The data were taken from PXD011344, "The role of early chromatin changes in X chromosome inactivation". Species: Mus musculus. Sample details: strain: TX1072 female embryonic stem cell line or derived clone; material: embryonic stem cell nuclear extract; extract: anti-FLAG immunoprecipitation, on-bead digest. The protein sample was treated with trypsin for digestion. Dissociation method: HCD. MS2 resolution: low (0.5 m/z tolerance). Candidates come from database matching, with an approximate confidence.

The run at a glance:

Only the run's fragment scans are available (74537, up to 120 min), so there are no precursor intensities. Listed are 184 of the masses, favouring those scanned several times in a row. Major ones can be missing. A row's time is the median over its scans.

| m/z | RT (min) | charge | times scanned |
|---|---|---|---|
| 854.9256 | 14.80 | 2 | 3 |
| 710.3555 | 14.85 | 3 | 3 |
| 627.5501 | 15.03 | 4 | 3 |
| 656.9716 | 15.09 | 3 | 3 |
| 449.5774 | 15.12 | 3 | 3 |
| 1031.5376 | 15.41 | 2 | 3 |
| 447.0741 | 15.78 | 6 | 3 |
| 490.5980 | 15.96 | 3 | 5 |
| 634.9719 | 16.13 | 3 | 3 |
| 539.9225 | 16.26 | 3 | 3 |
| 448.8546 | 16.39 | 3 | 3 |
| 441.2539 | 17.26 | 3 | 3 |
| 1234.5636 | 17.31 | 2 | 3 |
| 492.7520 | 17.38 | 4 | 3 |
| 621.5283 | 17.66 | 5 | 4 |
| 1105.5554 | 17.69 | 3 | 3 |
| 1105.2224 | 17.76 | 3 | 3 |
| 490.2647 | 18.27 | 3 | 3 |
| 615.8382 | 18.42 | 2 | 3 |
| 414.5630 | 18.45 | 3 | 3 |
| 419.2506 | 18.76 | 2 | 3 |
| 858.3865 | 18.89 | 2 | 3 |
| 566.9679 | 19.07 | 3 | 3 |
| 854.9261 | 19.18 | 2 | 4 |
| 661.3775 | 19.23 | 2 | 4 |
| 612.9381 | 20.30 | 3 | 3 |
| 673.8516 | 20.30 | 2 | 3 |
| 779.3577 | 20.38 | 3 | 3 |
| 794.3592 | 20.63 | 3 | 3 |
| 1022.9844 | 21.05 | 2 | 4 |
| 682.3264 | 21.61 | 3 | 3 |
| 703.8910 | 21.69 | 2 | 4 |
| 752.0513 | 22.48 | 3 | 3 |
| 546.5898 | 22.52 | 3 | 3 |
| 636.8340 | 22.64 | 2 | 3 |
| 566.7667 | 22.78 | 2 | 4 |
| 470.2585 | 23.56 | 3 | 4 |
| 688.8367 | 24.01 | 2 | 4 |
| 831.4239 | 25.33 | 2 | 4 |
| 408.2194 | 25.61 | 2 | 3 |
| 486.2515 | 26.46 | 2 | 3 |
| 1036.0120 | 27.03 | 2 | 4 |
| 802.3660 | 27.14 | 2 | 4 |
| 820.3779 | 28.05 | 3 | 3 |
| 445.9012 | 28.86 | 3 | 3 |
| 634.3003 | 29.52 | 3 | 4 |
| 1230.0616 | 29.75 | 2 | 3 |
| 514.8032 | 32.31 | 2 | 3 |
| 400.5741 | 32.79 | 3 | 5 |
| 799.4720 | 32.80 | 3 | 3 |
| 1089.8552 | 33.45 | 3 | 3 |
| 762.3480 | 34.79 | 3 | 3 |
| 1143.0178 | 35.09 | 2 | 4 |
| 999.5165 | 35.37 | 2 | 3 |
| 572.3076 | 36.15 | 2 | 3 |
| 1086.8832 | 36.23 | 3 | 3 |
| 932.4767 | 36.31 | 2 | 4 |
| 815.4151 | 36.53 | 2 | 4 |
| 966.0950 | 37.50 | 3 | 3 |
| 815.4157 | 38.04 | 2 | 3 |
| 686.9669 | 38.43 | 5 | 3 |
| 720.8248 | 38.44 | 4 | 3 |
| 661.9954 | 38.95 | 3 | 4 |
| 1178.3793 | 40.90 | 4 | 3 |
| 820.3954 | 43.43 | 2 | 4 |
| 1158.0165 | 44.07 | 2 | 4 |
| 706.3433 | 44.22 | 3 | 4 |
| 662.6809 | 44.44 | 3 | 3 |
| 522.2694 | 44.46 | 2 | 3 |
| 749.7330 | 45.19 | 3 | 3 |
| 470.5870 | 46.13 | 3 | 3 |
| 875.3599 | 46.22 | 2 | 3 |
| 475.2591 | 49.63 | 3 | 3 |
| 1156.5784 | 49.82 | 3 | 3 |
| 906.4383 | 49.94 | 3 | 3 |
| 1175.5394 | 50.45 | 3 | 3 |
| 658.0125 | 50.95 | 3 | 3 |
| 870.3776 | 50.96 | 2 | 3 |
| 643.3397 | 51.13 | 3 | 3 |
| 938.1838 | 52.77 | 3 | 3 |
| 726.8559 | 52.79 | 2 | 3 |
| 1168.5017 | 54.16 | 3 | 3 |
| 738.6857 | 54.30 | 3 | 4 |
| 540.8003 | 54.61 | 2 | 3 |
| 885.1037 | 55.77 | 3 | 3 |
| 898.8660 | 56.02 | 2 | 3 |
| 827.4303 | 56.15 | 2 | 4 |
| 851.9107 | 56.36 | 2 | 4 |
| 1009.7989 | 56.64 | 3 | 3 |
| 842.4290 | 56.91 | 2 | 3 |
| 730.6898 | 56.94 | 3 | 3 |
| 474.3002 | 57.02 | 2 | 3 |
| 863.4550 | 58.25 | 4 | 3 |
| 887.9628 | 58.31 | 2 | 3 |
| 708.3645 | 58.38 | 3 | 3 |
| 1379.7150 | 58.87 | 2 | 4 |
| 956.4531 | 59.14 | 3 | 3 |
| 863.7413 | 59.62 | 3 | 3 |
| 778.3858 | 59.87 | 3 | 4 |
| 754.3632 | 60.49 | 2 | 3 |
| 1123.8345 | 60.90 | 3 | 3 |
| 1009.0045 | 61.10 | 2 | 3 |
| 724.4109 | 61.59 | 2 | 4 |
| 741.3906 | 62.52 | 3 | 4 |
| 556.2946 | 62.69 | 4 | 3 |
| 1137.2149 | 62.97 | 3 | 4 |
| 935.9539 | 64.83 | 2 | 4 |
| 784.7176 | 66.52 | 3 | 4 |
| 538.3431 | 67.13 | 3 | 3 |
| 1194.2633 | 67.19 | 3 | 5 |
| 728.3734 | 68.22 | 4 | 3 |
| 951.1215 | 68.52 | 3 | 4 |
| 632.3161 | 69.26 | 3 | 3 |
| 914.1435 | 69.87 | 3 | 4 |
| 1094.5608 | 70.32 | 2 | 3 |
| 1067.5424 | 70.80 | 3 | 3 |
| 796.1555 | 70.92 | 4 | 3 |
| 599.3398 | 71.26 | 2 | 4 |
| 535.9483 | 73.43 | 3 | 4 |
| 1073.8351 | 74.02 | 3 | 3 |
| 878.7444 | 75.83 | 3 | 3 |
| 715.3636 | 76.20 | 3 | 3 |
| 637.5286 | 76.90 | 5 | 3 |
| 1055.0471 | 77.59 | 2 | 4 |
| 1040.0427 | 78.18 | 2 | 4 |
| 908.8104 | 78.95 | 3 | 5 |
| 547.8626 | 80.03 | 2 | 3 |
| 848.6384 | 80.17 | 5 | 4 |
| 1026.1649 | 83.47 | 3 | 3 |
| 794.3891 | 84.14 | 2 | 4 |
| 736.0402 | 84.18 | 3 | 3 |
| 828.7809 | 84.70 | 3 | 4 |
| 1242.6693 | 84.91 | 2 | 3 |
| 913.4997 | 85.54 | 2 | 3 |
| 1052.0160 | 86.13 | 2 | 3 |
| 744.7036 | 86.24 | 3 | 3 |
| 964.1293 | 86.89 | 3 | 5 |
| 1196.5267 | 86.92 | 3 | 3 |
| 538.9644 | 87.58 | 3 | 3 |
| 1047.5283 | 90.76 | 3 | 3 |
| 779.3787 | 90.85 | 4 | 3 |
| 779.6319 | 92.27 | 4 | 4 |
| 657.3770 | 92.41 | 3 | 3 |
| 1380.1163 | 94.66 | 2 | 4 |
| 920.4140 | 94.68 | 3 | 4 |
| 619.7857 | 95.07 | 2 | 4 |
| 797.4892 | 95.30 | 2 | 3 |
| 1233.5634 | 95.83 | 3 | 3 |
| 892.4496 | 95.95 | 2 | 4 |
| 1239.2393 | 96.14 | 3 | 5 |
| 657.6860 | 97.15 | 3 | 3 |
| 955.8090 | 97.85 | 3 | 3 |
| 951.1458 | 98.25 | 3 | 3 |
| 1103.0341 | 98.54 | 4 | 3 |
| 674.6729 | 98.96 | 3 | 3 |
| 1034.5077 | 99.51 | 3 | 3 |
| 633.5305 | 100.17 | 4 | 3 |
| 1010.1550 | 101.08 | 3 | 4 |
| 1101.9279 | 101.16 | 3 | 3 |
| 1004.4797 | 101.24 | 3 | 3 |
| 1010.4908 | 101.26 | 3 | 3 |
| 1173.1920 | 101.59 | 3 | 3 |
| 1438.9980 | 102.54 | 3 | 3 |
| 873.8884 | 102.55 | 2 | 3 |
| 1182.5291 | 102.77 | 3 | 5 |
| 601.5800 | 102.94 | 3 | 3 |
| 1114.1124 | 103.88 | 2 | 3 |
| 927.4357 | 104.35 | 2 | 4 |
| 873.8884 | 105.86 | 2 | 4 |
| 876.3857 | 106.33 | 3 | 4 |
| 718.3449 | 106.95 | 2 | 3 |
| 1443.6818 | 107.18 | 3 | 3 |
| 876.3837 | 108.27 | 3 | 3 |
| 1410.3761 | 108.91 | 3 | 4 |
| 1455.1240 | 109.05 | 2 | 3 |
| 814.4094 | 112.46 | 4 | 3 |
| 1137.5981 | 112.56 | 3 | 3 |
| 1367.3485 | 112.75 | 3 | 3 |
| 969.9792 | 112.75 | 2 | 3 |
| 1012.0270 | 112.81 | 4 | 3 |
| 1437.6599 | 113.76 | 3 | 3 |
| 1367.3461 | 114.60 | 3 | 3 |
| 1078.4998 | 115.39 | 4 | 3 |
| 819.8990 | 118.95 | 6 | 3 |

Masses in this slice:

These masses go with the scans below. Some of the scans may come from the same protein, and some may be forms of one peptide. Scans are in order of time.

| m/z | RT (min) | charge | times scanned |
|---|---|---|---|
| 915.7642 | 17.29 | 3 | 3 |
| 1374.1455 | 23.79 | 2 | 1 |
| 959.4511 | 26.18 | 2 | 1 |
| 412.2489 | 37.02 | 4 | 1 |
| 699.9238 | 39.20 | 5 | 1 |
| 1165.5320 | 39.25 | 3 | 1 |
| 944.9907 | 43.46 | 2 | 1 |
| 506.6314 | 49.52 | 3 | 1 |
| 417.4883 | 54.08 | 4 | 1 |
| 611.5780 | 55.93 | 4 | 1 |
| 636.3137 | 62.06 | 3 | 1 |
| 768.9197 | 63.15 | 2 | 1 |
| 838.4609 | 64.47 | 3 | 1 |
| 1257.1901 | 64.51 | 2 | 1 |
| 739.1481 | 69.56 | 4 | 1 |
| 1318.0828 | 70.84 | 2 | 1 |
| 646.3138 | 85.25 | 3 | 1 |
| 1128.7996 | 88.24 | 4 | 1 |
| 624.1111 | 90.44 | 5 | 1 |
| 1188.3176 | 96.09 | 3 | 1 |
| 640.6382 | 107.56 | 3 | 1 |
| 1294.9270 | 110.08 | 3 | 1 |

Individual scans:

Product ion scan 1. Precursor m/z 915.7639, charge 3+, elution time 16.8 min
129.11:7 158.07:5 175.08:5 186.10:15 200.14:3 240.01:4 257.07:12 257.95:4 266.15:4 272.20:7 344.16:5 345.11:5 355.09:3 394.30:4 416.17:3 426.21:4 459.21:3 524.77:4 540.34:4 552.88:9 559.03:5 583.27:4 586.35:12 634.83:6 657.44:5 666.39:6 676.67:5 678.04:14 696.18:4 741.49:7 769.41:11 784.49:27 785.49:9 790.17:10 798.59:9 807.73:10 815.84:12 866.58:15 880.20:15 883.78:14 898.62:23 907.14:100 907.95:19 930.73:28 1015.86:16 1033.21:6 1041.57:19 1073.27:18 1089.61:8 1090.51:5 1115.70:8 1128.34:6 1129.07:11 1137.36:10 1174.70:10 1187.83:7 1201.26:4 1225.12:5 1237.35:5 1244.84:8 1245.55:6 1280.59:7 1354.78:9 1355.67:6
Sequence: NAASQQDAVTEGAM(+15.99)PAATGKDQPPSTGK selected as M+1
Probability: 45%
Lower-ranked matches: NAASQQDAVTEGAM(+15.99)PAATGKDQ(+0.98)PPSTGK (confidence 30%)
The extra dalton could be deamidation or an isotope peak.
Source protein: Myb-binding protein 1A (Mybbp1a, Q7TPV4), if the peptide is right
Annotated peaks (first sequence): 158.07 [a2], 186.10 [b2], 257.07 [b3], 344.16 [b4], 583.27 [b6-NH3], 586.35 [y6], 678.04 [y14^2], 769.41 [b8-NH3], 815.84 [y17^2 or b17^2], 880.20 [y18^2], 930.73 [y19^2], 1015.86 [y21^2 or b21^2], 1073.27 [y22^2], 1137.36 [y23^2], 1201.26 [y24^2], 1244.84 [y25^2], 1354.78 [y14], 1355.67 [y14 iso1]

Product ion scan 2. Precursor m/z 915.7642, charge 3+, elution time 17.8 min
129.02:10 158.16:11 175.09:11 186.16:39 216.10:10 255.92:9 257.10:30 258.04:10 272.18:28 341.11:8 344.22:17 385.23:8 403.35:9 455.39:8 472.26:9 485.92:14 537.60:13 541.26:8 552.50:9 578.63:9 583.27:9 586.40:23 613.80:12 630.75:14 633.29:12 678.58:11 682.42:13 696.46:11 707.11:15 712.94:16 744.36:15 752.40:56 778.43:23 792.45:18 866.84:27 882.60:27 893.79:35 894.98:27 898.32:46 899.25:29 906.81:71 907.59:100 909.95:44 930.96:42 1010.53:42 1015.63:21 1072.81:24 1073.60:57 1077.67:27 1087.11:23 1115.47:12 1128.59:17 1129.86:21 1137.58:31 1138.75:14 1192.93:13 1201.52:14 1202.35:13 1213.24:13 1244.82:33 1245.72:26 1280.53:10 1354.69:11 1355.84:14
Sequence: NAASQQDAVTEGAM(+15.99)PAATGKDQ(+0.98)PPSTGK
Probability: 70%
Lower-ranked matches: NAASQQDAVTEGAM(+15.99)PAATGKDQPPSTGK selected as M+1 (confidence 5%)
The extra dalton could be deamidation or an isotope peak.
Source protein: Myb-binding protein 1A (Mybbp1a, Q7TPV4), if the peptide is right
Annotated peaks (first sequence): 158.16 [a2], 186.16 [b2], 257.10 [b3], 344.22 [b4], 472.26 [b5], 583.27 [b6-NH3], 586.40 [y6], 678.58 [y14^2], 744.36 [b15^2], 909.95 [precursor-H2O^3], 930.96 [y19^2], 1015.63 [y10], 1073.60 [y22^2], 1115.47 [b11], 1137.58 [y23^2], 1201.52 [y24^2], 1244.82 [y25^2], 1280.53 [y26^2], 1355.84 [y14]

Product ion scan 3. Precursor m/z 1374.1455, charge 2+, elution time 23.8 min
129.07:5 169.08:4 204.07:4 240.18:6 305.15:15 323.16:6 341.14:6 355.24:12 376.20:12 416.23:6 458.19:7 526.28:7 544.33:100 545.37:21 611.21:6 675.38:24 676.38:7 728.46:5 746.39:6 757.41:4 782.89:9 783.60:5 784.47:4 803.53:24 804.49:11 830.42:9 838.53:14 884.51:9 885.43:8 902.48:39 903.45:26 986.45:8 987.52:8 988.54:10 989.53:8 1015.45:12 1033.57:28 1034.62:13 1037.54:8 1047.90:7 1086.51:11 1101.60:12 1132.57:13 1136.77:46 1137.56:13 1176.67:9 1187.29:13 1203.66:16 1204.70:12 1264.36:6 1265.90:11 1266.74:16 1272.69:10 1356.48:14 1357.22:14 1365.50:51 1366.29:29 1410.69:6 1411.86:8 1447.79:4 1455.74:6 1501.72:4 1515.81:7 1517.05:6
Sequence: SEGTTPEKNAASQQDAVTEGAMPAATGK
Probability: 99%
Lower-ranked matches: none close
Source protein: Myb-binding protein 1A (Mybbp1a, Q7TPV4)
Annotated peaks: 129.07 [y1-H2O], 204.07 [y2], 305.15 [y3], 376.20 [y4], 458.19 [b5-H2O], 526.28 [y6-H2O], 544.33 [y6], 545.37 [y6 iso1], 675.38 [y7], 676.38 [y7 iso1], 728.46 [y8-H2O], 746.39 [y8], 803.53 [y9], 804.49 [y9 iso1], 830.42 [b8], 902.48 [y19^2], 987.52 [a10], 1015.45 [b10], 1033.57 [y11], 1034.62 [y11 iso1], 1086.51 [b11], 1132.57 [y12], 1136.77 [y23^2], 1187.29 [y24^2], 1203.66 [y13], 1204.70 [y13 iso1], 1272.69 [b26^2], 1365.50 [precursor-H2O^2]

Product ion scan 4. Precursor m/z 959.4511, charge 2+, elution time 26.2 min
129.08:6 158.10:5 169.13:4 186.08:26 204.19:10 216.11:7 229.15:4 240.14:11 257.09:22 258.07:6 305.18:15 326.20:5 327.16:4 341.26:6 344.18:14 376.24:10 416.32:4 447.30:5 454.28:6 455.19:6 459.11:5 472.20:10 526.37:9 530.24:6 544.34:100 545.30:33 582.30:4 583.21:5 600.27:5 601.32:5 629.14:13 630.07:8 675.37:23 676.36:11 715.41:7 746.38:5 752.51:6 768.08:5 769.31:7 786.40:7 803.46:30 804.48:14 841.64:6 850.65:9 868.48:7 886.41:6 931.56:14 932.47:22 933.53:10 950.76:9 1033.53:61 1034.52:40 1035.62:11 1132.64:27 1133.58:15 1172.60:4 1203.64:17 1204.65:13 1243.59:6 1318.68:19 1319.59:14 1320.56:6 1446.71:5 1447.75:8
Compared with scan 3, the neutral mass is about 829.39 Da lighter. Shared peaks include scan 3's y4, y6, y7, y8, y9, y11, y12 and y13. Shifted by that mass: scan 3's b10 to 186.08 (b2 here), b11 to 257.09 (b3 here).
Sequence: NAASQQDAVTEGAMPAATGK
Probability: 99%
Lower-ranked matches: none close
Source protein: Myb-binding protein 1A (Mybbp1a, Q7TPV4)
Annotated peaks: 129.08 [y1-H2O], 158.10 [a2], 169.13 [b2-NH3], 186.08 [b2], 204.19 [y2], 229.15 [a3], 240.14 [b3-NH3], 257.09 [b3], 305.18 [y3], 326.20 [b4-H2O], 344.18 [b4], 376.24 [y4], 447.30 [y5], 454.28 [b5-H2O], 455.19 [b5-NH3], 472.20 [b5], 526.37 [y6-H2O], 544.34 [y6], 545.30 [y6 iso1], 582.30 [b6-H2O], 583.21 [b6-NH3], 600.27 [b6], 675.37 [y7], 676.36 [y7 iso1], 715.41 [b7], 746.38 [y8], 769.31 [b8-NH3], 803.46 [y9], 804.48 [y9 iso1], 868.48 [b9-NH3], 932.47 [y10], 933.53 [y10 iso1], 950.76 [precursor-H2O^2], 1033.53 [y11], 1034.52 [y11 iso1], 1132.64 [y12], 1133.58 [y12 iso1], 1172.60 [b12], 1203.64 [y13], 1204.65 [y13 iso1], 1243.59 [b13], 1318.68 [y14], 1319.59 [y14 iso1], 1446.71 [y15]

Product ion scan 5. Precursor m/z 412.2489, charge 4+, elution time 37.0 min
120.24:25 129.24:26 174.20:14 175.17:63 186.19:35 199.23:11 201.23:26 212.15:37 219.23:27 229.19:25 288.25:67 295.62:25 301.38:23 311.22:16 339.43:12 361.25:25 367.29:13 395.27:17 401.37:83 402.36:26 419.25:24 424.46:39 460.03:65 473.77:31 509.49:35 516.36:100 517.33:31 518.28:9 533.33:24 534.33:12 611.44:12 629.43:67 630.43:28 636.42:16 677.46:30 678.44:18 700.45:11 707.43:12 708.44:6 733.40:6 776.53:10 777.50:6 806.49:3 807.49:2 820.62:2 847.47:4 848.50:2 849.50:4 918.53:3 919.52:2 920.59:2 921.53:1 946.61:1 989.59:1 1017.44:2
Sequence: KEHKLPNVALDLLR
Probability: 99%
Lower-ranked matches: none close
Source protein: Myb-binding protein 1A (Mybbp1a, Q7TPV4)
Annotated peaks: 175.17 [y1], 201.23 [y3^2], 288.25 [y2], 367.29 [a3 or b6^2], 395.27 [b3], 401.37 [y3], 402.36 [y3 iso1], 424.46 [b7^2], 473.77 [b8^2], 509.49 [b9^2], 516.36 [y4], 517.33 [y4 iso1], 611.44 [y5-H2O], 629.43 [y5], 630.43 [y5 iso1], 636.42 [b5], 700.45 [y6], 733.40 [b6], 847.47 [b7], 848.50 [b7 iso1], 946.61 [b8]

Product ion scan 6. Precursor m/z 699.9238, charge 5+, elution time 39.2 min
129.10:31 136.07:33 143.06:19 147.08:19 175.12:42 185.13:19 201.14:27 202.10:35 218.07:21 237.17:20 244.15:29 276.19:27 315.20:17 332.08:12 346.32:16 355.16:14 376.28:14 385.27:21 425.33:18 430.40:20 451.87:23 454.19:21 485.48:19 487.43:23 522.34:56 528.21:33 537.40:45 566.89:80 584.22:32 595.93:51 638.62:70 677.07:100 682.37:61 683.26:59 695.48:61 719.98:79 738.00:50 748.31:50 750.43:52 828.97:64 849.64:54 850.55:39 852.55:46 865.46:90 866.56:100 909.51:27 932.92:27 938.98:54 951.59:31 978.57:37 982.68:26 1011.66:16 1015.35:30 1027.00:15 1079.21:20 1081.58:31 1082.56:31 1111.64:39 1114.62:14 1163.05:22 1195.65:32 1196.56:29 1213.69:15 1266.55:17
Sequence: RHQDGHKLHGADTEDSEDQAANCLDLDFVTR selected as M+2
Probability: 98%
Lower-ranked matches: none close
Source protein: Myb-binding protein 1A (Mybbp1a, Q7TPV4)
Annotated peaks: 129.10 [a1], 175.12 [y1], 276.19 [y2], 430.40 [b7^2], 522.34 [y4], 537.40 [b4], 566.89 [b15^3], 595.93 [b16^3], 677.07 [b12^2 or b18^3], 719.98 [b19^3], 750.43 [y6], 849.64 [b15^2], 865.46 [y7], 978.57 [y8], 1015.35 [b18^2], 1079.21 [b19^2], 1081.58 [y9], 1114.62 [b20^2], 1195.65 [y10], 1196.56 [y10 iso1], 1266.55 [y11]

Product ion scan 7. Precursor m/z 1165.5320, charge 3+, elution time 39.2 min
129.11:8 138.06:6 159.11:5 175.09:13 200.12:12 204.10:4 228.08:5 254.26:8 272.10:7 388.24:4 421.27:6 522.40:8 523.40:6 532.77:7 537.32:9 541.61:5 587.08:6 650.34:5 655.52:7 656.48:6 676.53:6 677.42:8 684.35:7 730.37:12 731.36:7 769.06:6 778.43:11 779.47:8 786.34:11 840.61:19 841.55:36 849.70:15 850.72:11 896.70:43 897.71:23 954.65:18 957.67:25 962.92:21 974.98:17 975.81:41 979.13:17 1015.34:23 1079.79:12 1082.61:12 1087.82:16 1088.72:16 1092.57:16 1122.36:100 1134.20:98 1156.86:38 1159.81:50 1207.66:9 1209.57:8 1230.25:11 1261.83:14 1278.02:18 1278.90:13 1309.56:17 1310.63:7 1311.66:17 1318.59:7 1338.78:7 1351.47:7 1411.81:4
Sequence: RHQDGHKLHGADTEDSEDQAANCLDLDFVTR selected as M+1
Probability: 50%
Lower-ranked matches: RHQDGHKLHGADTEDSEDQ(+0.98)AANCLDLDFVTR (confidence 5%); RHQDGHKLHGADTEDSEDQAAN(+0.98)CLDLDFVTR (confidence 5%)
Source protein: Myb-binding protein 1A (Mybbp1a, Q7TPV4), if the peptide is right
Annotated peaks (first sequence): 129.11 [a1], 175.09 [y1], 522.40 [y4], 537.32 [b4], 541.61 [y9^2], 840.61 [b15-H2O^2], 841.55 [y23^3 or b7-H2O], 849.70 [b15^2], 954.65 [b8-H2O], 957.67 [b17^2], 1015.34 [b18^2], 1092.57 [b9-NH3], 1209.57 [a11], 1261.83 [y23^2], 1309.56 [y24-NH3^2 or y24-H2O^2]

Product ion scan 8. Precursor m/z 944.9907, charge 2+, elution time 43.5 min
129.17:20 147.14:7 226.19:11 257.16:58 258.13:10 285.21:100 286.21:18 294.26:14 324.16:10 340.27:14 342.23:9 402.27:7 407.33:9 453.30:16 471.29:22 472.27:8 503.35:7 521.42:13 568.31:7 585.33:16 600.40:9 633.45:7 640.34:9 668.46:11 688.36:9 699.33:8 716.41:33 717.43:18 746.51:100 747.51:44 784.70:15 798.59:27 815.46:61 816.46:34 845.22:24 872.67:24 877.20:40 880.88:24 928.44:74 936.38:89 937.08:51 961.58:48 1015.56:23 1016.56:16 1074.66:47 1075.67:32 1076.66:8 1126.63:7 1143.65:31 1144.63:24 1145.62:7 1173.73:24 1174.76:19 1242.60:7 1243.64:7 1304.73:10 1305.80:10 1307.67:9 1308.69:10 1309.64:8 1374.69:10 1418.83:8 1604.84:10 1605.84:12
Sequence: HFGENMVISKPQNLFK
Probability: 99%
Lower-ranked matches: none close
Source protein: Myb-binding protein 1A (Mybbp1a, Q7TPV4)
Annotated peaks: 129.17 [y1-H2O], 147.14 [y1], 257.16 [a2], 285.21 [b2], 294.26 [y2], 324.16 [b3-H2O], 342.23 [b3], 407.33 [y3], 453.30 [b4-H2O], 471.29 [b4], 472.27 [b4 iso1], 503.35 [y4-H2O], 521.42 [y4], 568.31 [b5-NH3], 585.33 [b5], 688.36 [a6], 699.33 [b6-NH3], 716.41 [b6], 717.43 [b6 iso1], 746.51 [y6], 747.51 [y6 iso1], 798.59 [b14^2 or b7-NH3], 815.46 [b7], 816.46 [b7 iso1], 928.44 [b8], 936.38 [precursor-H2O^2], 961.58 [y8], 1015.56 [b9], 1016.56 [b9 iso1], 1074.66 [y9], 1075.67 [y9 iso1], 1126.63 [b10-NH3], 1143.65 [b10], 1144.63 [b10 iso1], 1173.73 [y10], 1174.76 [y10 iso1], 1304.73 [y11], 1305.80 [y11 iso1], 1418.83 [y12], 1604.84 [y14], 1605.84 [y14 iso1]

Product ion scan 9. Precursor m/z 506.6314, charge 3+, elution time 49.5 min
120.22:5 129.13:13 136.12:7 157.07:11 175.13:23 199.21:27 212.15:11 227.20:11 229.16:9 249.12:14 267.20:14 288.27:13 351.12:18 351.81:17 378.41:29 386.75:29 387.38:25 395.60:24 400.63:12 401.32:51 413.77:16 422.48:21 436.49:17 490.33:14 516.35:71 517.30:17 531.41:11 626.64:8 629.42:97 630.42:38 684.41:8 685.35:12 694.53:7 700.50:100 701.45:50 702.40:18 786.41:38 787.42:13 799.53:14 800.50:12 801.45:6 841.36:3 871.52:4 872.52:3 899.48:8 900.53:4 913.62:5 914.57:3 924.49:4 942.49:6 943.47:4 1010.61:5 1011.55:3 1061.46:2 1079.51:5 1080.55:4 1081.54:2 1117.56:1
Relative to scan 5, the neutral mass is about 128.09 Da lighter. Shared peaks include that scan's y1, y2, y3, y4, y5 and y6. Moved by the same mass: scan 5's b3 to 267.20 (b2 here).
Sequence: EHKLPNVALDLLR
Probability: 99%
Lower-ranked matches: none close
Source protein: Myb-binding protein 1A (Mybbp1a, Q7TPV4)
Annotated peaks: 157.07 [y1-H2O], 175.13 [y1], 249.12 [b2-H2O], 267.20 [b2], 288.27 [y2], 351.12 [y6^2 or b6-H2O^2], 400.63 [y7^2 or b7-H2O^2], 401.32 [y3], 436.49 [b8-H2O^2], 490.33 [b4-H2O], 516.35 [y4], 517.30 [y4 iso1], 626.64 [y11^2], 629.42 [y5], 630.42 [y5 iso1], 700.50 [y6], 701.45 [y6 iso1], 799.53 [y7], 871.52 [b8-H2O], 913.62 [y8], 914.57 [y8 iso1], 1010.61 [y9], 1011.55 [y9 iso1], 1117.56 [b10]

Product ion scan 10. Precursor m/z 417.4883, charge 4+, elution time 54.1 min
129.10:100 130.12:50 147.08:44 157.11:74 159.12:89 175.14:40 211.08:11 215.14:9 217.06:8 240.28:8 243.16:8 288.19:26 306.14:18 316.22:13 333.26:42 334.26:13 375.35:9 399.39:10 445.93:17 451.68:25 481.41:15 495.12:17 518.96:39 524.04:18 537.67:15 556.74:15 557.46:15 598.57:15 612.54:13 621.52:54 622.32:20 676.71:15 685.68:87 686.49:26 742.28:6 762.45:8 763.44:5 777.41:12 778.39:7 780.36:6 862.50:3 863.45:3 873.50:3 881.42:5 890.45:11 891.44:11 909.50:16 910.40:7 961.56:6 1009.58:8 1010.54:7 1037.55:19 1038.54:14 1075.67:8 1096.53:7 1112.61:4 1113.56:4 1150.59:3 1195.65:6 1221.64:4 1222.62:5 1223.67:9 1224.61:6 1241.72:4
Sequence: LALKESRFELFWK
Probability: 99%
Lower-ranked matches: none close
Source protein: Myb-binding protein 1A (Mybbp1a, Q7TPV4)
Annotated peaks: 129.10 [y1-H2O], 147.08 [y1], 157.11 [a2], 159.12 [imm. W], 316.22 [y2-NH3 or b8^3], 333.26 [y2], 445.93 [b11^3], 495.12 [y11^3], 518.96 [y12^3], 537.67 [b9^2], 556.74 [y8^2], 612.54 [y9-H2O^2], 621.52 [y9^2], 685.68 [y10^2], 742.28 [y11^2], 777.41 [y12^2], 1112.61 [y8], 1223.67 [y9-H2O], 1241.72 [y9]

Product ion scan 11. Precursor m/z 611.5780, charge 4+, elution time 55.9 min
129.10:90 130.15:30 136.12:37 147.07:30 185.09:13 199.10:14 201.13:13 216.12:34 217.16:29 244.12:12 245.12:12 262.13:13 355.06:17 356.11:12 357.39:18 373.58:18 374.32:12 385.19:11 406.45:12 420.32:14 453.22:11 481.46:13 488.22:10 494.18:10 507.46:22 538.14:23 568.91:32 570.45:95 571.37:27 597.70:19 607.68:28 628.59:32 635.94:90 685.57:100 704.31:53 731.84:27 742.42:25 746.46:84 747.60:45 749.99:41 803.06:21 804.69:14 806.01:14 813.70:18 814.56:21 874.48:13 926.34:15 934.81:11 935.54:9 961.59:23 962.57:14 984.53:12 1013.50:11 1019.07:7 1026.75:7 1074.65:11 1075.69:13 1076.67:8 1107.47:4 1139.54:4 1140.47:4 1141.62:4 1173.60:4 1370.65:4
Compared with scan 8, this peptide measures about 554.32 Da heavier. Shared peaks include scan 8's y1, y6, y8, y9 and y10. Shifted by that mass: scan 8's b5 to 1139.54 (b10 here).
Sequence: GDLIRHFGENMVISKPQNLFK
Probability: 99%
Lower-ranked matches: none close
Source protein: Myb-binding protein 1A (Mybbp1a, Q7TPV4)
Annotated peaks: 129.10 [y1-H2O], 147.07 [y1], 420.32 [b7^2], 481.46 [y8^2], 538.14 [y9^2 or b5-NH3], 570.45 [b10^2], 635.94 [b11^2], 685.57 [b12^2], 746.46 [y6], 747.60 [y6 iso1], 803.06 [y14^2], 874.48 [y7], 961.59 [y8], 962.57 [y8 iso1], 1019.07 [b18^2], 1074.65 [y9], 1075.69 [b19^2], 1139.54 [b10], 1173.60 [y10]

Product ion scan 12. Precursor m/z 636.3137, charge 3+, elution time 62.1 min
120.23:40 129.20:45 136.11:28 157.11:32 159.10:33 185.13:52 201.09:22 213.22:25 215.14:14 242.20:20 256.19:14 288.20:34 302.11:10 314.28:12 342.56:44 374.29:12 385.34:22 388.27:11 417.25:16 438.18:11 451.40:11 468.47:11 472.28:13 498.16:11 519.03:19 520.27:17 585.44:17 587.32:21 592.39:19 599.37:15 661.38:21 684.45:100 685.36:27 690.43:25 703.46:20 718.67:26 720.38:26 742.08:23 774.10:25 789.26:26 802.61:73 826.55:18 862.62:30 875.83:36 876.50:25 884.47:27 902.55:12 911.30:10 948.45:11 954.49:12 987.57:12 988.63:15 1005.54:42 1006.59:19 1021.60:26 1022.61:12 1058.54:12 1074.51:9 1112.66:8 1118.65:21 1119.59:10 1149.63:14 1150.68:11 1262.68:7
Sequence: SPAESCDVLGDIQTCIKK
Probability: 99%
Lower-ranked matches: none close
Source protein: Myb-binding protein 1A (Mybbp1a, Q7TPV4)
Annotated peaks: 129.20 [y1-H2O], 157.11 [a2], 185.13 [b2], 256.19 [b3], 288.20 [b6^2], 388.27 [y3], 417.25 [y7^2], 472.28 [b5], 585.44 [b12-H2O^2], 592.39 [y5], 718.67 [y13^2], 720.38 [y6], 789.26 [b8], 826.55 [y15^2], 948.45 [y8], 987.57 [y9-H2O], 1005.54 [y9], 1006.59 [y9 iso1], 1074.51 [b11], 1118.65 [y10], 1119.59 [y10 iso1]

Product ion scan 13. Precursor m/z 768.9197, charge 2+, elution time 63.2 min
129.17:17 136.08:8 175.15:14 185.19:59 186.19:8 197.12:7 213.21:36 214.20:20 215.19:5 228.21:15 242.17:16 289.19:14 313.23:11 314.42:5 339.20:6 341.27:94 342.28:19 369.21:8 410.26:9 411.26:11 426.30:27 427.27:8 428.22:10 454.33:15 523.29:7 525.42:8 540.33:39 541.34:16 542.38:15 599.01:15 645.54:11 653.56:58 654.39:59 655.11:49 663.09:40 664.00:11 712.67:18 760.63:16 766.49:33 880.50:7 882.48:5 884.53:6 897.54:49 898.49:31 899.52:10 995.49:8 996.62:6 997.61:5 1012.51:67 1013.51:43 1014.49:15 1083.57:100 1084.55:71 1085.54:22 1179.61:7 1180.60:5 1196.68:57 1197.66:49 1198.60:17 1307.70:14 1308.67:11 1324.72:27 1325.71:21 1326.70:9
Sequence: LVQLADMLLNHNR
Probability: 99%
Lower-ranked matches: none close
Source protein: Myb-binding protein 1A (Mybbp1a, Q7TPV4)
Annotated peaks: 175.15 [y1], 185.19 [a2], 213.21 [b2], 289.19 [y2], 313.23 [a3], 341.27 [b3], 426.30 [y3], 427.27 [y3 iso1], 454.33 [b4], 523.29 [y4-NH3], 525.42 [b5], 540.33 [y4], 541.34 [y4 iso1], 599.01 [y10^2], 653.56 [y5], 663.09 [y11^2], 712.67 [y12^2], 766.49 [y6], 880.50 [y7-NH3], 884.53 [b8], 897.54 [y7], 898.49 [y7 iso1], 995.49 [y8-NH3], 996.62 [y8-NH3 iso1], 997.61 [b9], 1012.51 [y8], 1013.51 [y8 iso1], 1083.57 [y9], 1084.55 [y9 iso1], 1179.61 [y10-NH3], 1180.60 [y10-NH3 iso1], 1196.68 [y10], 1197.66 [y10 iso1], 1307.70 [y11-NH3], 1308.67 [y11-NH3 iso1], 1324.72 [y11], 1325.71 [y11 iso1]

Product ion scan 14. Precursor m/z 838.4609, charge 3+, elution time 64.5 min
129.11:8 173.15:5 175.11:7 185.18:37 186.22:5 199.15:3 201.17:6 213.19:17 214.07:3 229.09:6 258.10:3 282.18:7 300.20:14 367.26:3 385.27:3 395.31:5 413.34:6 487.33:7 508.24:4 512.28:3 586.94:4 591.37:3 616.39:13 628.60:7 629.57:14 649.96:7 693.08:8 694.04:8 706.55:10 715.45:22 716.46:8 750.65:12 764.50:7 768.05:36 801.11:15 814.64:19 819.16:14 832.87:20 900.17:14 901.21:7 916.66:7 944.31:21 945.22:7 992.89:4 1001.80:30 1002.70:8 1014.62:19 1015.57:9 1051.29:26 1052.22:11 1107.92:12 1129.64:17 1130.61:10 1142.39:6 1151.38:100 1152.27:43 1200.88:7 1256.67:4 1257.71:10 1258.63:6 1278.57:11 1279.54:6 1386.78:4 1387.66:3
Sequence: LVSLVDHLHLEKDEAVVEQIAR
Probability: 99%
Lower-ranked matches: none close
Source protein: Myb-binding protein 1A (Mybbp1a, Q7TPV4)
Annotated peaks: 175.11 [y1], 185.18 [a2], 213.19 [b2], 229.09 [y2-NH3], 282.18 [b3-H2O], 300.20 [b3], 385.27 [a4], 395.31 [b4-H2O], 413.34 [b4], 487.33 [y4], 512.28 [b5], 616.39 [y5], 629.57 [y11^2], 693.08 [b12^2], 694.04 [y12^2], 715.45 [y6], 716.46 [y6 iso1], 750.65 [b13^2 or y13^2], 764.50 [b7], 768.05 [y20^3], 801.11 [y21^3], 814.64 [y7], 819.16 [y14^2], 832.87 [precursor-H2O^3], 900.17 [b16^2], 944.31 [y16^2], 1001.80 [y17^2], 1014.62 [y9 or b9], 1051.29 [y18^2], 1107.92 [y19^2], 1129.64 [y10], 1130.61 [y10 iso1], 1151.38 [y20^2], 1200.88 [y21^2], 1256.67 [b11], 1257.71 [y11], 1258.63 [y11 iso1], 1386.78 [y12], 1387.66 [y12 iso1]

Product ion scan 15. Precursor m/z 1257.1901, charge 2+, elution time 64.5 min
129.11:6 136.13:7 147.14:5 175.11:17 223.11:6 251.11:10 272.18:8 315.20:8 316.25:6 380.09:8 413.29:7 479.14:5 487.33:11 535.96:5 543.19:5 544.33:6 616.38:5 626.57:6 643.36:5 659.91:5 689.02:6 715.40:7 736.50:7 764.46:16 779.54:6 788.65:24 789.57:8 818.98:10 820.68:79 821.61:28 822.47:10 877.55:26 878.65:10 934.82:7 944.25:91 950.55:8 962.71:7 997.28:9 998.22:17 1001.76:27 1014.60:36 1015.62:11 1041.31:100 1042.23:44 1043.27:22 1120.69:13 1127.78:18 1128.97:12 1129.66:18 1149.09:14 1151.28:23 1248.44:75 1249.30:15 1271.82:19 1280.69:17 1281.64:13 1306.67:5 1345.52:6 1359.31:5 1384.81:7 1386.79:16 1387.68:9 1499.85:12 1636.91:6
The same neutral mass as scan 14, in a different charge state and at about the same time. Shared peaks include scan 14's y5, y6, y10, y12, y14^2, y16^2, y17^2 and y20^2.
Sequence: LVSLVDHLHLEKDEAVVEQIAR
Probability: 99%
Lower-ranked matches: none close
Source protein: Myb-binding protein 1A (Mybbp1a, Q7TPV4)
Annotated peaks: 175.11 [y1], 272.18 [a3], 413.29 [b4], 487.33 [y4], 616.38 [y5], 715.40 [y6], 736.50 [a7], 764.46 [b7], 818.98 [y14^2], 877.55 [b8], 878.65 [b8 iso1], 944.25 [y16^2], 1001.76 [y17^2], 1014.60 [y9 or b9], 1127.78 [b10], 1128.97 [b10 iso1], 1129.66 [y10], 1151.28 [y20^2], 1248.44 [precursor-H2O^2], 1384.81 [b12], 1386.79 [y12], 1387.68 [y12 iso1], 1499.85 [y13 or b13], 1636.91 [y14]

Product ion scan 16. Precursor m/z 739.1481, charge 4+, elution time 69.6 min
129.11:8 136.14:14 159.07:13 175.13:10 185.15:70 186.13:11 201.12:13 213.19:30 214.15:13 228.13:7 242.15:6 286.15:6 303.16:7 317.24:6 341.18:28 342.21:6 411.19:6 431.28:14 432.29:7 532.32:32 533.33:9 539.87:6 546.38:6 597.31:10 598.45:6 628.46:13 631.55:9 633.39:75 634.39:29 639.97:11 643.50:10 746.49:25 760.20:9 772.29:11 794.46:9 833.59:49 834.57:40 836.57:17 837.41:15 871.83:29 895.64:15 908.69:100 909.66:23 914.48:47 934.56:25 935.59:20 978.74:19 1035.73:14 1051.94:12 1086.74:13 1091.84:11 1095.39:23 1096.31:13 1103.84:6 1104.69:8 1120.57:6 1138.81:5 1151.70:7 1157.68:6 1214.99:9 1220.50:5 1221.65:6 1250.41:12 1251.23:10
Sequence: LVQLADMLLNHNRNVTSVTSLTTQQR selected as M+1
Probability: 25%
Lower-ranked matches: LVQLADMLLN(+0.98)HNRNVTSVTSLTTQQR (confidence 20%); LVQLADMLLNHNRN(+0.98)VTSVTSLTTQQR (confidence 15%); LVQLADMLLNHNR(+0.98)NVTSVTSLTTQQR (confidence 10%)
Source protein: Myb-binding protein 1A (Mybbp1a, Q7TPV4), if the peptide is right
Annotated peaks (first sequence): 175.13 [y1], 185.15 [a2], 213.19 [b2], 286.15 [y2-NH3], 303.16 [y2], 317.24 [y5^2], 341.18 [b3], 431.28 [y3], 532.32 [y4], 533.33 [y4 iso1], 633.39 [y5], 634.39 [y5 iso1], 746.49 [y6], 760.20 [b13^2], 833.59 [y7], 871.83 [y23^3], 914.48 [y24^3], 934.56 [y8], 978.74 [y17^2], 1091.84 [y19^2], 1120.57 [y10], 1151.70 [b21-H2O^2], 1214.99 [y21^2], 1221.65 [y11], 1250.41 [y22^2]

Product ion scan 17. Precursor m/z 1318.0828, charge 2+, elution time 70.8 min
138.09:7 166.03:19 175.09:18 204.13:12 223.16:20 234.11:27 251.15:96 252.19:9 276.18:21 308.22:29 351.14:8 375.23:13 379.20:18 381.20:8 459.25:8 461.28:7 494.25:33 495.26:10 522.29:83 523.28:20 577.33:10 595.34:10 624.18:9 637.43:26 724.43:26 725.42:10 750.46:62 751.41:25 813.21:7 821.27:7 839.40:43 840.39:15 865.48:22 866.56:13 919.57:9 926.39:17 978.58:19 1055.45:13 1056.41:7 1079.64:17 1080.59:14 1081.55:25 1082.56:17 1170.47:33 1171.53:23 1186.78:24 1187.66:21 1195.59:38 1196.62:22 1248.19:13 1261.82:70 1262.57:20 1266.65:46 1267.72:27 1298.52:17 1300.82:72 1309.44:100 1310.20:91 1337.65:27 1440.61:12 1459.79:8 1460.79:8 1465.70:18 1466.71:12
Sequence: LHGADTEDSEDQAANCLDLDFVTR
Probability: 99%
Lower-ranked matches: none close
Source protein: Myb-binding protein 1A (Mybbp1a, Q7TPV4)
Annotated peaks: 175.09 [y1], 223.16 [a2], 234.11 [b2-NH3], 251.15 [b2], 276.18 [y2], 308.22 [b3], 351.14 [a4], 375.23 [y3], 379.20 [b4], 494.25 [b5], 495.26 [b5 iso1], 522.29 [y4], 523.28 [y4 iso1], 577.33 [b6-H2O], 595.34 [b6], 637.43 [y5], 724.43 [b7], 725.42 [b7 iso1], 750.46 [y6], 751.41 [y6 iso1], 821.27 [b8-H2O], 839.40 [b8], 840.39 [b8 iso1], 865.48 [y7], 866.56 [y7 iso1], 926.39 [b9], 978.58 [y8], 1055.45 [b10], 1056.41 [b10 iso1], 1081.55 [y9], 1082.56 [y9 iso1], 1170.47 [b11], 1171.53 [b11 iso1], 1195.59 [y10], 1196.62 [y10 iso1], 1261.82 [y23^2], 1266.65 [y11], 1267.72 [y11 iso1], 1298.52 [b12], 1309.44 [precursor-H2O^2], 1337.65 [y12], 1440.61 [b14], 1465.70 [y13], 1466.71 [y13 iso1]

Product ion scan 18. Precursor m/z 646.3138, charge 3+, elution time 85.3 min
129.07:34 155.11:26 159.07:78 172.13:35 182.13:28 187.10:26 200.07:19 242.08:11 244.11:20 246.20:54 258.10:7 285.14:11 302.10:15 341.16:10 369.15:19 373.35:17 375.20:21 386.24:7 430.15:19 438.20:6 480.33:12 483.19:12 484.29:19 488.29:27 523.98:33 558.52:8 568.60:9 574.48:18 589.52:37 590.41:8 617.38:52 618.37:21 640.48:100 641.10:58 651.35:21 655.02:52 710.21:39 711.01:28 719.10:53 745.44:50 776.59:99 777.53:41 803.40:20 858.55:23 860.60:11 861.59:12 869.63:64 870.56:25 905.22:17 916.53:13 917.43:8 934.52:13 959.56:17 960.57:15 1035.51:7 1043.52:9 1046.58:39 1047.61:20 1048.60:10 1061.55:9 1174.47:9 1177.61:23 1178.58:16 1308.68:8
Sequence: QAWDQMMSTLKELEAR
Probability: 99%
Lower-ranked matches: none close
Source protein: Myb-binding protein 1A (Mybbp1a, Q7TPV4)
Annotated peaks: 159.07 [imm. W], 172.13 [a2], 182.13 [b2-H2O], 200.07 [b2], 246.20 [y2], 369.15 [b3-NH3], 373.35 [y6^2], 375.20 [y3], 386.24 [b3], 480.33 [y8^2], 483.19 [b4-H2O], 484.29 [b4-NH3], 488.29 [y4], 523.98 [y9^2], 589.52 [y10^2], 617.38 [y5], 618.37 [y5 iso1], 640.48 [precursor-H2O^3], 655.02 [y11^2], 719.10 [y12^2], 745.44 [y6], 776.59 [y13^2], 858.55 [y7], 860.60 [y14-H2O^2], 869.63 [y14^2], 905.22 [y15^2], 959.56 [y8], 1046.58 [y9], 1047.61 [y9 iso1], 1177.61 [y10], 1178.58 [y10 iso1], 1308.68 [y11]

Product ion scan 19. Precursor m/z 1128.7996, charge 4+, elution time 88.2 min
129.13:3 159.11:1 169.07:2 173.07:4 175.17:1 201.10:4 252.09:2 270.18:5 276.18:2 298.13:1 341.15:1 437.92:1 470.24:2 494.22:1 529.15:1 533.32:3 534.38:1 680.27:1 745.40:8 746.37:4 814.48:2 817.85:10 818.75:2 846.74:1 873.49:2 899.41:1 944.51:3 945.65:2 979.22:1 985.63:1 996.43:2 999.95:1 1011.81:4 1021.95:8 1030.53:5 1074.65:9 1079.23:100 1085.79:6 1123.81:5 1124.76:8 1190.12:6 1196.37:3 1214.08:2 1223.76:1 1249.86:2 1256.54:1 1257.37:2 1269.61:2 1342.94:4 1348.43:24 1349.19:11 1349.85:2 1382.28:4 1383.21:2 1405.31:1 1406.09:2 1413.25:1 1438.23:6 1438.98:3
Sequence: AEPATPAEAAQSDRHSLLEHSREFLDFFWDIAKPDQETR selected as M+1
Probability: 90%
Lower-ranked matches: none close
Source protein: Myb-binding protein 1A (Mybbp1a, Q7TPV4)
Annotated peaks: 159.11 [imm. W], 173.07 [a2], 201.10 [b2], 270.18 [a3], 276.18 [y2], 298.13 [b3], 470.24 [b5], 533.32 [y4], 745.40 [y6], 746.37 [y6 iso1], 817.85 [y13-H2O^2], 873.49 [y7], 944.51 [y8], 945.65 [y8 iso1], 1079.23 [y17^2], 1348.43 [y34^3]

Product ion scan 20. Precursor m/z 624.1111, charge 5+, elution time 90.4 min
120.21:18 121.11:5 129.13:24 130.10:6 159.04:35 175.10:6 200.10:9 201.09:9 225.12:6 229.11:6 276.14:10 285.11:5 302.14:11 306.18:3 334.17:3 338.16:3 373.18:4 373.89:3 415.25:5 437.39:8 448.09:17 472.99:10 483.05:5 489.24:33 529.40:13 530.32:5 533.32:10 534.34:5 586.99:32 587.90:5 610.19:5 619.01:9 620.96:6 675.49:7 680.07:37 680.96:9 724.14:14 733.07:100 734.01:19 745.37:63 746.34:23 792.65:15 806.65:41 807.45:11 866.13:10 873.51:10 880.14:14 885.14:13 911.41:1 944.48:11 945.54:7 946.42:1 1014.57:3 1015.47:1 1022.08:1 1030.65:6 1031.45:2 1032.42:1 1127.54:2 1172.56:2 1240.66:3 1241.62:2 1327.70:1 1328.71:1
Sequence: HSLLEHSREFLDFFWDIAKPDQETR
Probability: 99%
Lower-ranked matches: none close
Source protein: Myb-binding protein 1A (Mybbp1a, Q7TPV4)
Annotated peaks: 120.21 [imm. F], 159.04 [imm. W], 175.10 [y1], 225.12 [b2], 276.14 [y2], 338.16 [b3], 373.18 [y6^2], 437.39 [y7^2], 472.99 [y8^2], 489.24 [b12^3], 529.40 [y9^2], 533.32 [y4], 534.34 [y4 iso1], 586.99 [y10^2 or b14^3], 619.01 [b10^2], 675.49 [b11^2], 680.07 [y11^2], 724.14 [b12-H2O^2], 733.07 [b12^2], 745.37 [y6], 746.34 [y6 iso1], 806.65 [b13^2], 873.51 [y7], 880.14 [b14^2], 944.48 [y8], 945.54 [y8 iso1], 1014.57 [y16^2], 1030.65 [b16^2], 1172.56 [y10]

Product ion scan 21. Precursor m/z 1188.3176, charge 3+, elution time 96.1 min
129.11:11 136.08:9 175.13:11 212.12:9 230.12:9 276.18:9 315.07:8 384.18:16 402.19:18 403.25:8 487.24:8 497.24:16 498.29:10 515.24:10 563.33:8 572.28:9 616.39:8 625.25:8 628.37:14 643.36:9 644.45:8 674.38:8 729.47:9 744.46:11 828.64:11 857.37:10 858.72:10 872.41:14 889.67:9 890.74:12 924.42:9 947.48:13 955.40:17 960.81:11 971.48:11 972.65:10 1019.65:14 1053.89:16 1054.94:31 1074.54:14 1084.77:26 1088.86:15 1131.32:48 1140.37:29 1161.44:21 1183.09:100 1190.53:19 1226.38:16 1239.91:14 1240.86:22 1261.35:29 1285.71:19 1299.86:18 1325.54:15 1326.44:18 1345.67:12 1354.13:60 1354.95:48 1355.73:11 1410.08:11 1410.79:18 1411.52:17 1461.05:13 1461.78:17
Sequence: ATQTLQTLGEAQSKGEHQKELSILELLNTLLR
Probability: 99%
Lower-ranked matches: none close
Source protein: Myb-binding protein 1A (Mybbp1a, Q7TPV4)
Annotated peaks: 175.13 [y1], 384.18 [b4-H2O or y3-NH3], 402.19 [b4], 487.24 [a5], 497.24 [b5-H2O], 515.24 [b5], 616.39 [y5], 625.25 [b6-H2O], 643.36 [b6], 729.47 [y6], 744.46 [b7], 857.37 [b8], 955.40 [b18^2], 960.81 [y16^2], 971.48 [y8], 1053.89 [y18^2], 1054.94 [y28^3 or b29^3], 1074.54 [b20-H2O^2], 1084.77 [y9], 1131.32 [y30^3 or b21-H2O^2], 1140.37 [b21^2], 1161.44 [y20^2], 1325.54 [y23^2], 1354.13 [y24^2], 1461.05 [y26^2]

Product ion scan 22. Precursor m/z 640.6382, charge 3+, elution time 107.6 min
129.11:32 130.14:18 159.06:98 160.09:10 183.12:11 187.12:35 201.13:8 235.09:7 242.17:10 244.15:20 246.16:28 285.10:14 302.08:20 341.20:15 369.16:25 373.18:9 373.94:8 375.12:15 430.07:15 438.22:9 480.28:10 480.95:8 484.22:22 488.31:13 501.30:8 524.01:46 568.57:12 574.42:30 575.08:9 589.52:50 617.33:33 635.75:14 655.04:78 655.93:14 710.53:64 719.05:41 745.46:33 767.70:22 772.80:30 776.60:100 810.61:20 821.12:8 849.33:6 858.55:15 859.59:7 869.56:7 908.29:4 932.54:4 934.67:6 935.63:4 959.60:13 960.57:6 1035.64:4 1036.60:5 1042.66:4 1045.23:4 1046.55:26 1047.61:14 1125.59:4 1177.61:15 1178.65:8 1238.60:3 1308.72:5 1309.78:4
Against scan 18, this peptide measures about 17.03 Da lighter. The peaks in common include scan 18's y9^2, y10, y10^2, y11, y11^2, y12^2, y13^2 and y14^2. Shifted by that mass: scan 18's b2 to 183.12, b3 to 369.16.
Sequence: (-17.03)-QAWDQMMSTLKELEAR
Probability: 99%
Lower-ranked matches: none close
Source protein: Myb-binding protein 1A (Mybbp1a, Q7TPV4)
Annotated peaks: 159.06 [imm. W], 183.12 [b2], 246.16 [y2], 341.20 [a3], 369.16 [b3], 373.18 [y6^2], 375.12 [y3], 480.28 [y8^2], 484.22 [b4], 488.31 [y4], 524.01 [y9^2], 589.52 [y10^2], 617.33 [y5], 655.04 [y11^2], 719.05 [y12^2], 745.46 [y6], 776.60 [y13^2], 858.55 [y7], 859.59 [y7 iso1], 869.56 [y14^2], 959.60 [y8], 960.57 [y8 iso1], 1046.55 [y9], 1047.61 [y9 iso1], 1177.61 [y10], 1178.65 [y10 iso1], 1308.72 [y11], 1309.78 [y11 iso1]

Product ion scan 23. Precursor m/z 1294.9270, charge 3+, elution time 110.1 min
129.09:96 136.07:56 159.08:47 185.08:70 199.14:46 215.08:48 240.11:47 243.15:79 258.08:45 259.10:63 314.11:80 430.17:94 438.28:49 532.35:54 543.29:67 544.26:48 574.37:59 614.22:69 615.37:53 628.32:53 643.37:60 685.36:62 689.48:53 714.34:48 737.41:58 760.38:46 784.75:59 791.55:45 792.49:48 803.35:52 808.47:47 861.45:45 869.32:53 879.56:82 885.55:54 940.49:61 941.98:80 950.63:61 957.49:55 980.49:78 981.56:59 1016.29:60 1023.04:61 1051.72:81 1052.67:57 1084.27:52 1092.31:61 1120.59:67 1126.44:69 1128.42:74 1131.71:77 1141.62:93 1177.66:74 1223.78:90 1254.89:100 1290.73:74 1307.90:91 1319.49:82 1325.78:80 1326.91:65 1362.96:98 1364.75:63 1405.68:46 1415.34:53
Sequence: AGNALGGVDNEEEEELGDEAMM(+15.99)ALDQNLASLFKEQK selected as M+1
Probability: 55%
Lower-ranked matches: AGNALGGVDNEEEEELGDEAM(+15.99)MALDQNLASLFKEQK selected as M+1 (confidence 30%)
These differ only in where the modification sits.
Source protein: Myb-binding protein 1A (Mybbp1a, Q7TPV4)
Annotated peaks (first sequence): 129.09 [b2], 215.08 [a3], 243.15 [b3], 314.11 [b4], 532.35 [y4], 737.41 [b9-H2O], 792.49 [y6], 879.56 [y7], 950.63 [y8], 980.49 [b11-H2O], 981.56 [b11-H2O iso1], 1128.42 [y20^2], 1177.66 [y10]

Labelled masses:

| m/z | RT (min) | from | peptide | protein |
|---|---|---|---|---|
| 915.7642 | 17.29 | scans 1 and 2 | NAASQQDAVTEGAM(+15.99)PAATGKDQ(+0.98)PPSTGK (uncertain) | Mybbp1a, if the peptide is right |
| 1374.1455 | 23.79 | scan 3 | SEGTTPEKNAASQQDAVTEGAMPAATGK | Mybbp1a |
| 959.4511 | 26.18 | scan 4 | NAASQQDAVTEGAMPAATGK | Mybbp1a |
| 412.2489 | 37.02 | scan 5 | KEHKLPNVALDLLR | Mybbp1a |
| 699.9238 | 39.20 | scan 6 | RHQDGHKLHGADTEDSEDQAANCLDLDFVTR selected as M+2 | Mybbp1a |
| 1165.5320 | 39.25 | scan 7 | RHQDGHKLHGADTEDSEDQAANCLDLDFVTR selected as M+1 (uncertain) | Mybbp1a, if the peptide is right |
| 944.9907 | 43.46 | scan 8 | HFGENMVISKPQNLFK | Mybbp1a |
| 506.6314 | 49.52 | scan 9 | EHKLPNVALDLLR | Mybbp1a |
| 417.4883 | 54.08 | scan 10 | LALKESRFELFWK | Mybbp1a |
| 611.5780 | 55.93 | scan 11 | GDLIRHFGENMVISKPQNLFK | Mybbp1a |
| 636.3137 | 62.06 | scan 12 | SPAESCDVLGDIQTCIKK | Mybbp1a |
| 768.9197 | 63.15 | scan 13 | LVQLADMLLNHNR | Mybbp1a |
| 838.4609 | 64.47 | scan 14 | LVSLVDHLHLEKDEAVVEQIAR | Mybbp1a |
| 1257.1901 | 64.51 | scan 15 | LVSLVDHLHLEKDEAVVEQIAR | Mybbp1a |
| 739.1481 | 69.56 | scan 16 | LVQLADMLLNHNRNVTSVTSLTTQQR selected as M+1 (only a guess) | Mybbp1a, if the peptide is right |
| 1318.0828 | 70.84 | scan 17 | LHGADTEDSEDQAANCLDLDFVTR | Mybbp1a |
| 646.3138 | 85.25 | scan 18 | QAWDQMMSTLKELEAR | Mybbp1a |
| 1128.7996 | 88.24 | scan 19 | AEPATPAEAAQSDRHSLLEHSREFLDFFWDIAKPDQETR selected as M+1 | Mybbp1a |
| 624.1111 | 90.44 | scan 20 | HSLLEHSREFLDFFWDIAKPDQETR | Mybbp1a |
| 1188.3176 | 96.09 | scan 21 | ATQTLQTLGEAQSKGEHQKELSILELLNTLLR | Mybbp1a |
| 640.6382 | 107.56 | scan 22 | (-17.03)-QAWDQMMSTLKELEAR | Mybbp1a |
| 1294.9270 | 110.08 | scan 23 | AGNALGGVDNEEEEELGDEAMM(+15.99)ALDQNLASLFKEQK selected as M+1 (site uncertain) | Mybbp1a |

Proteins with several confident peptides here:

- Scans 3, 4, 5, 6, 8, 9, 10, 11, 12, 13, 14, 15, 17, 18, 19, 20, 21, 22 and 23: 17 peptides of Myb-binding protein 1A (Mybbp1a, Q7TPV4). These scans cover residues 10-48, 258-284, 325-345, 454-475, 543-555, 569-584, 607-624, 765-800, 941-971, 1060-1091 and 1187-1214 of its 1344 residues. Scans 1, 2, 7 and 16 may belong here too.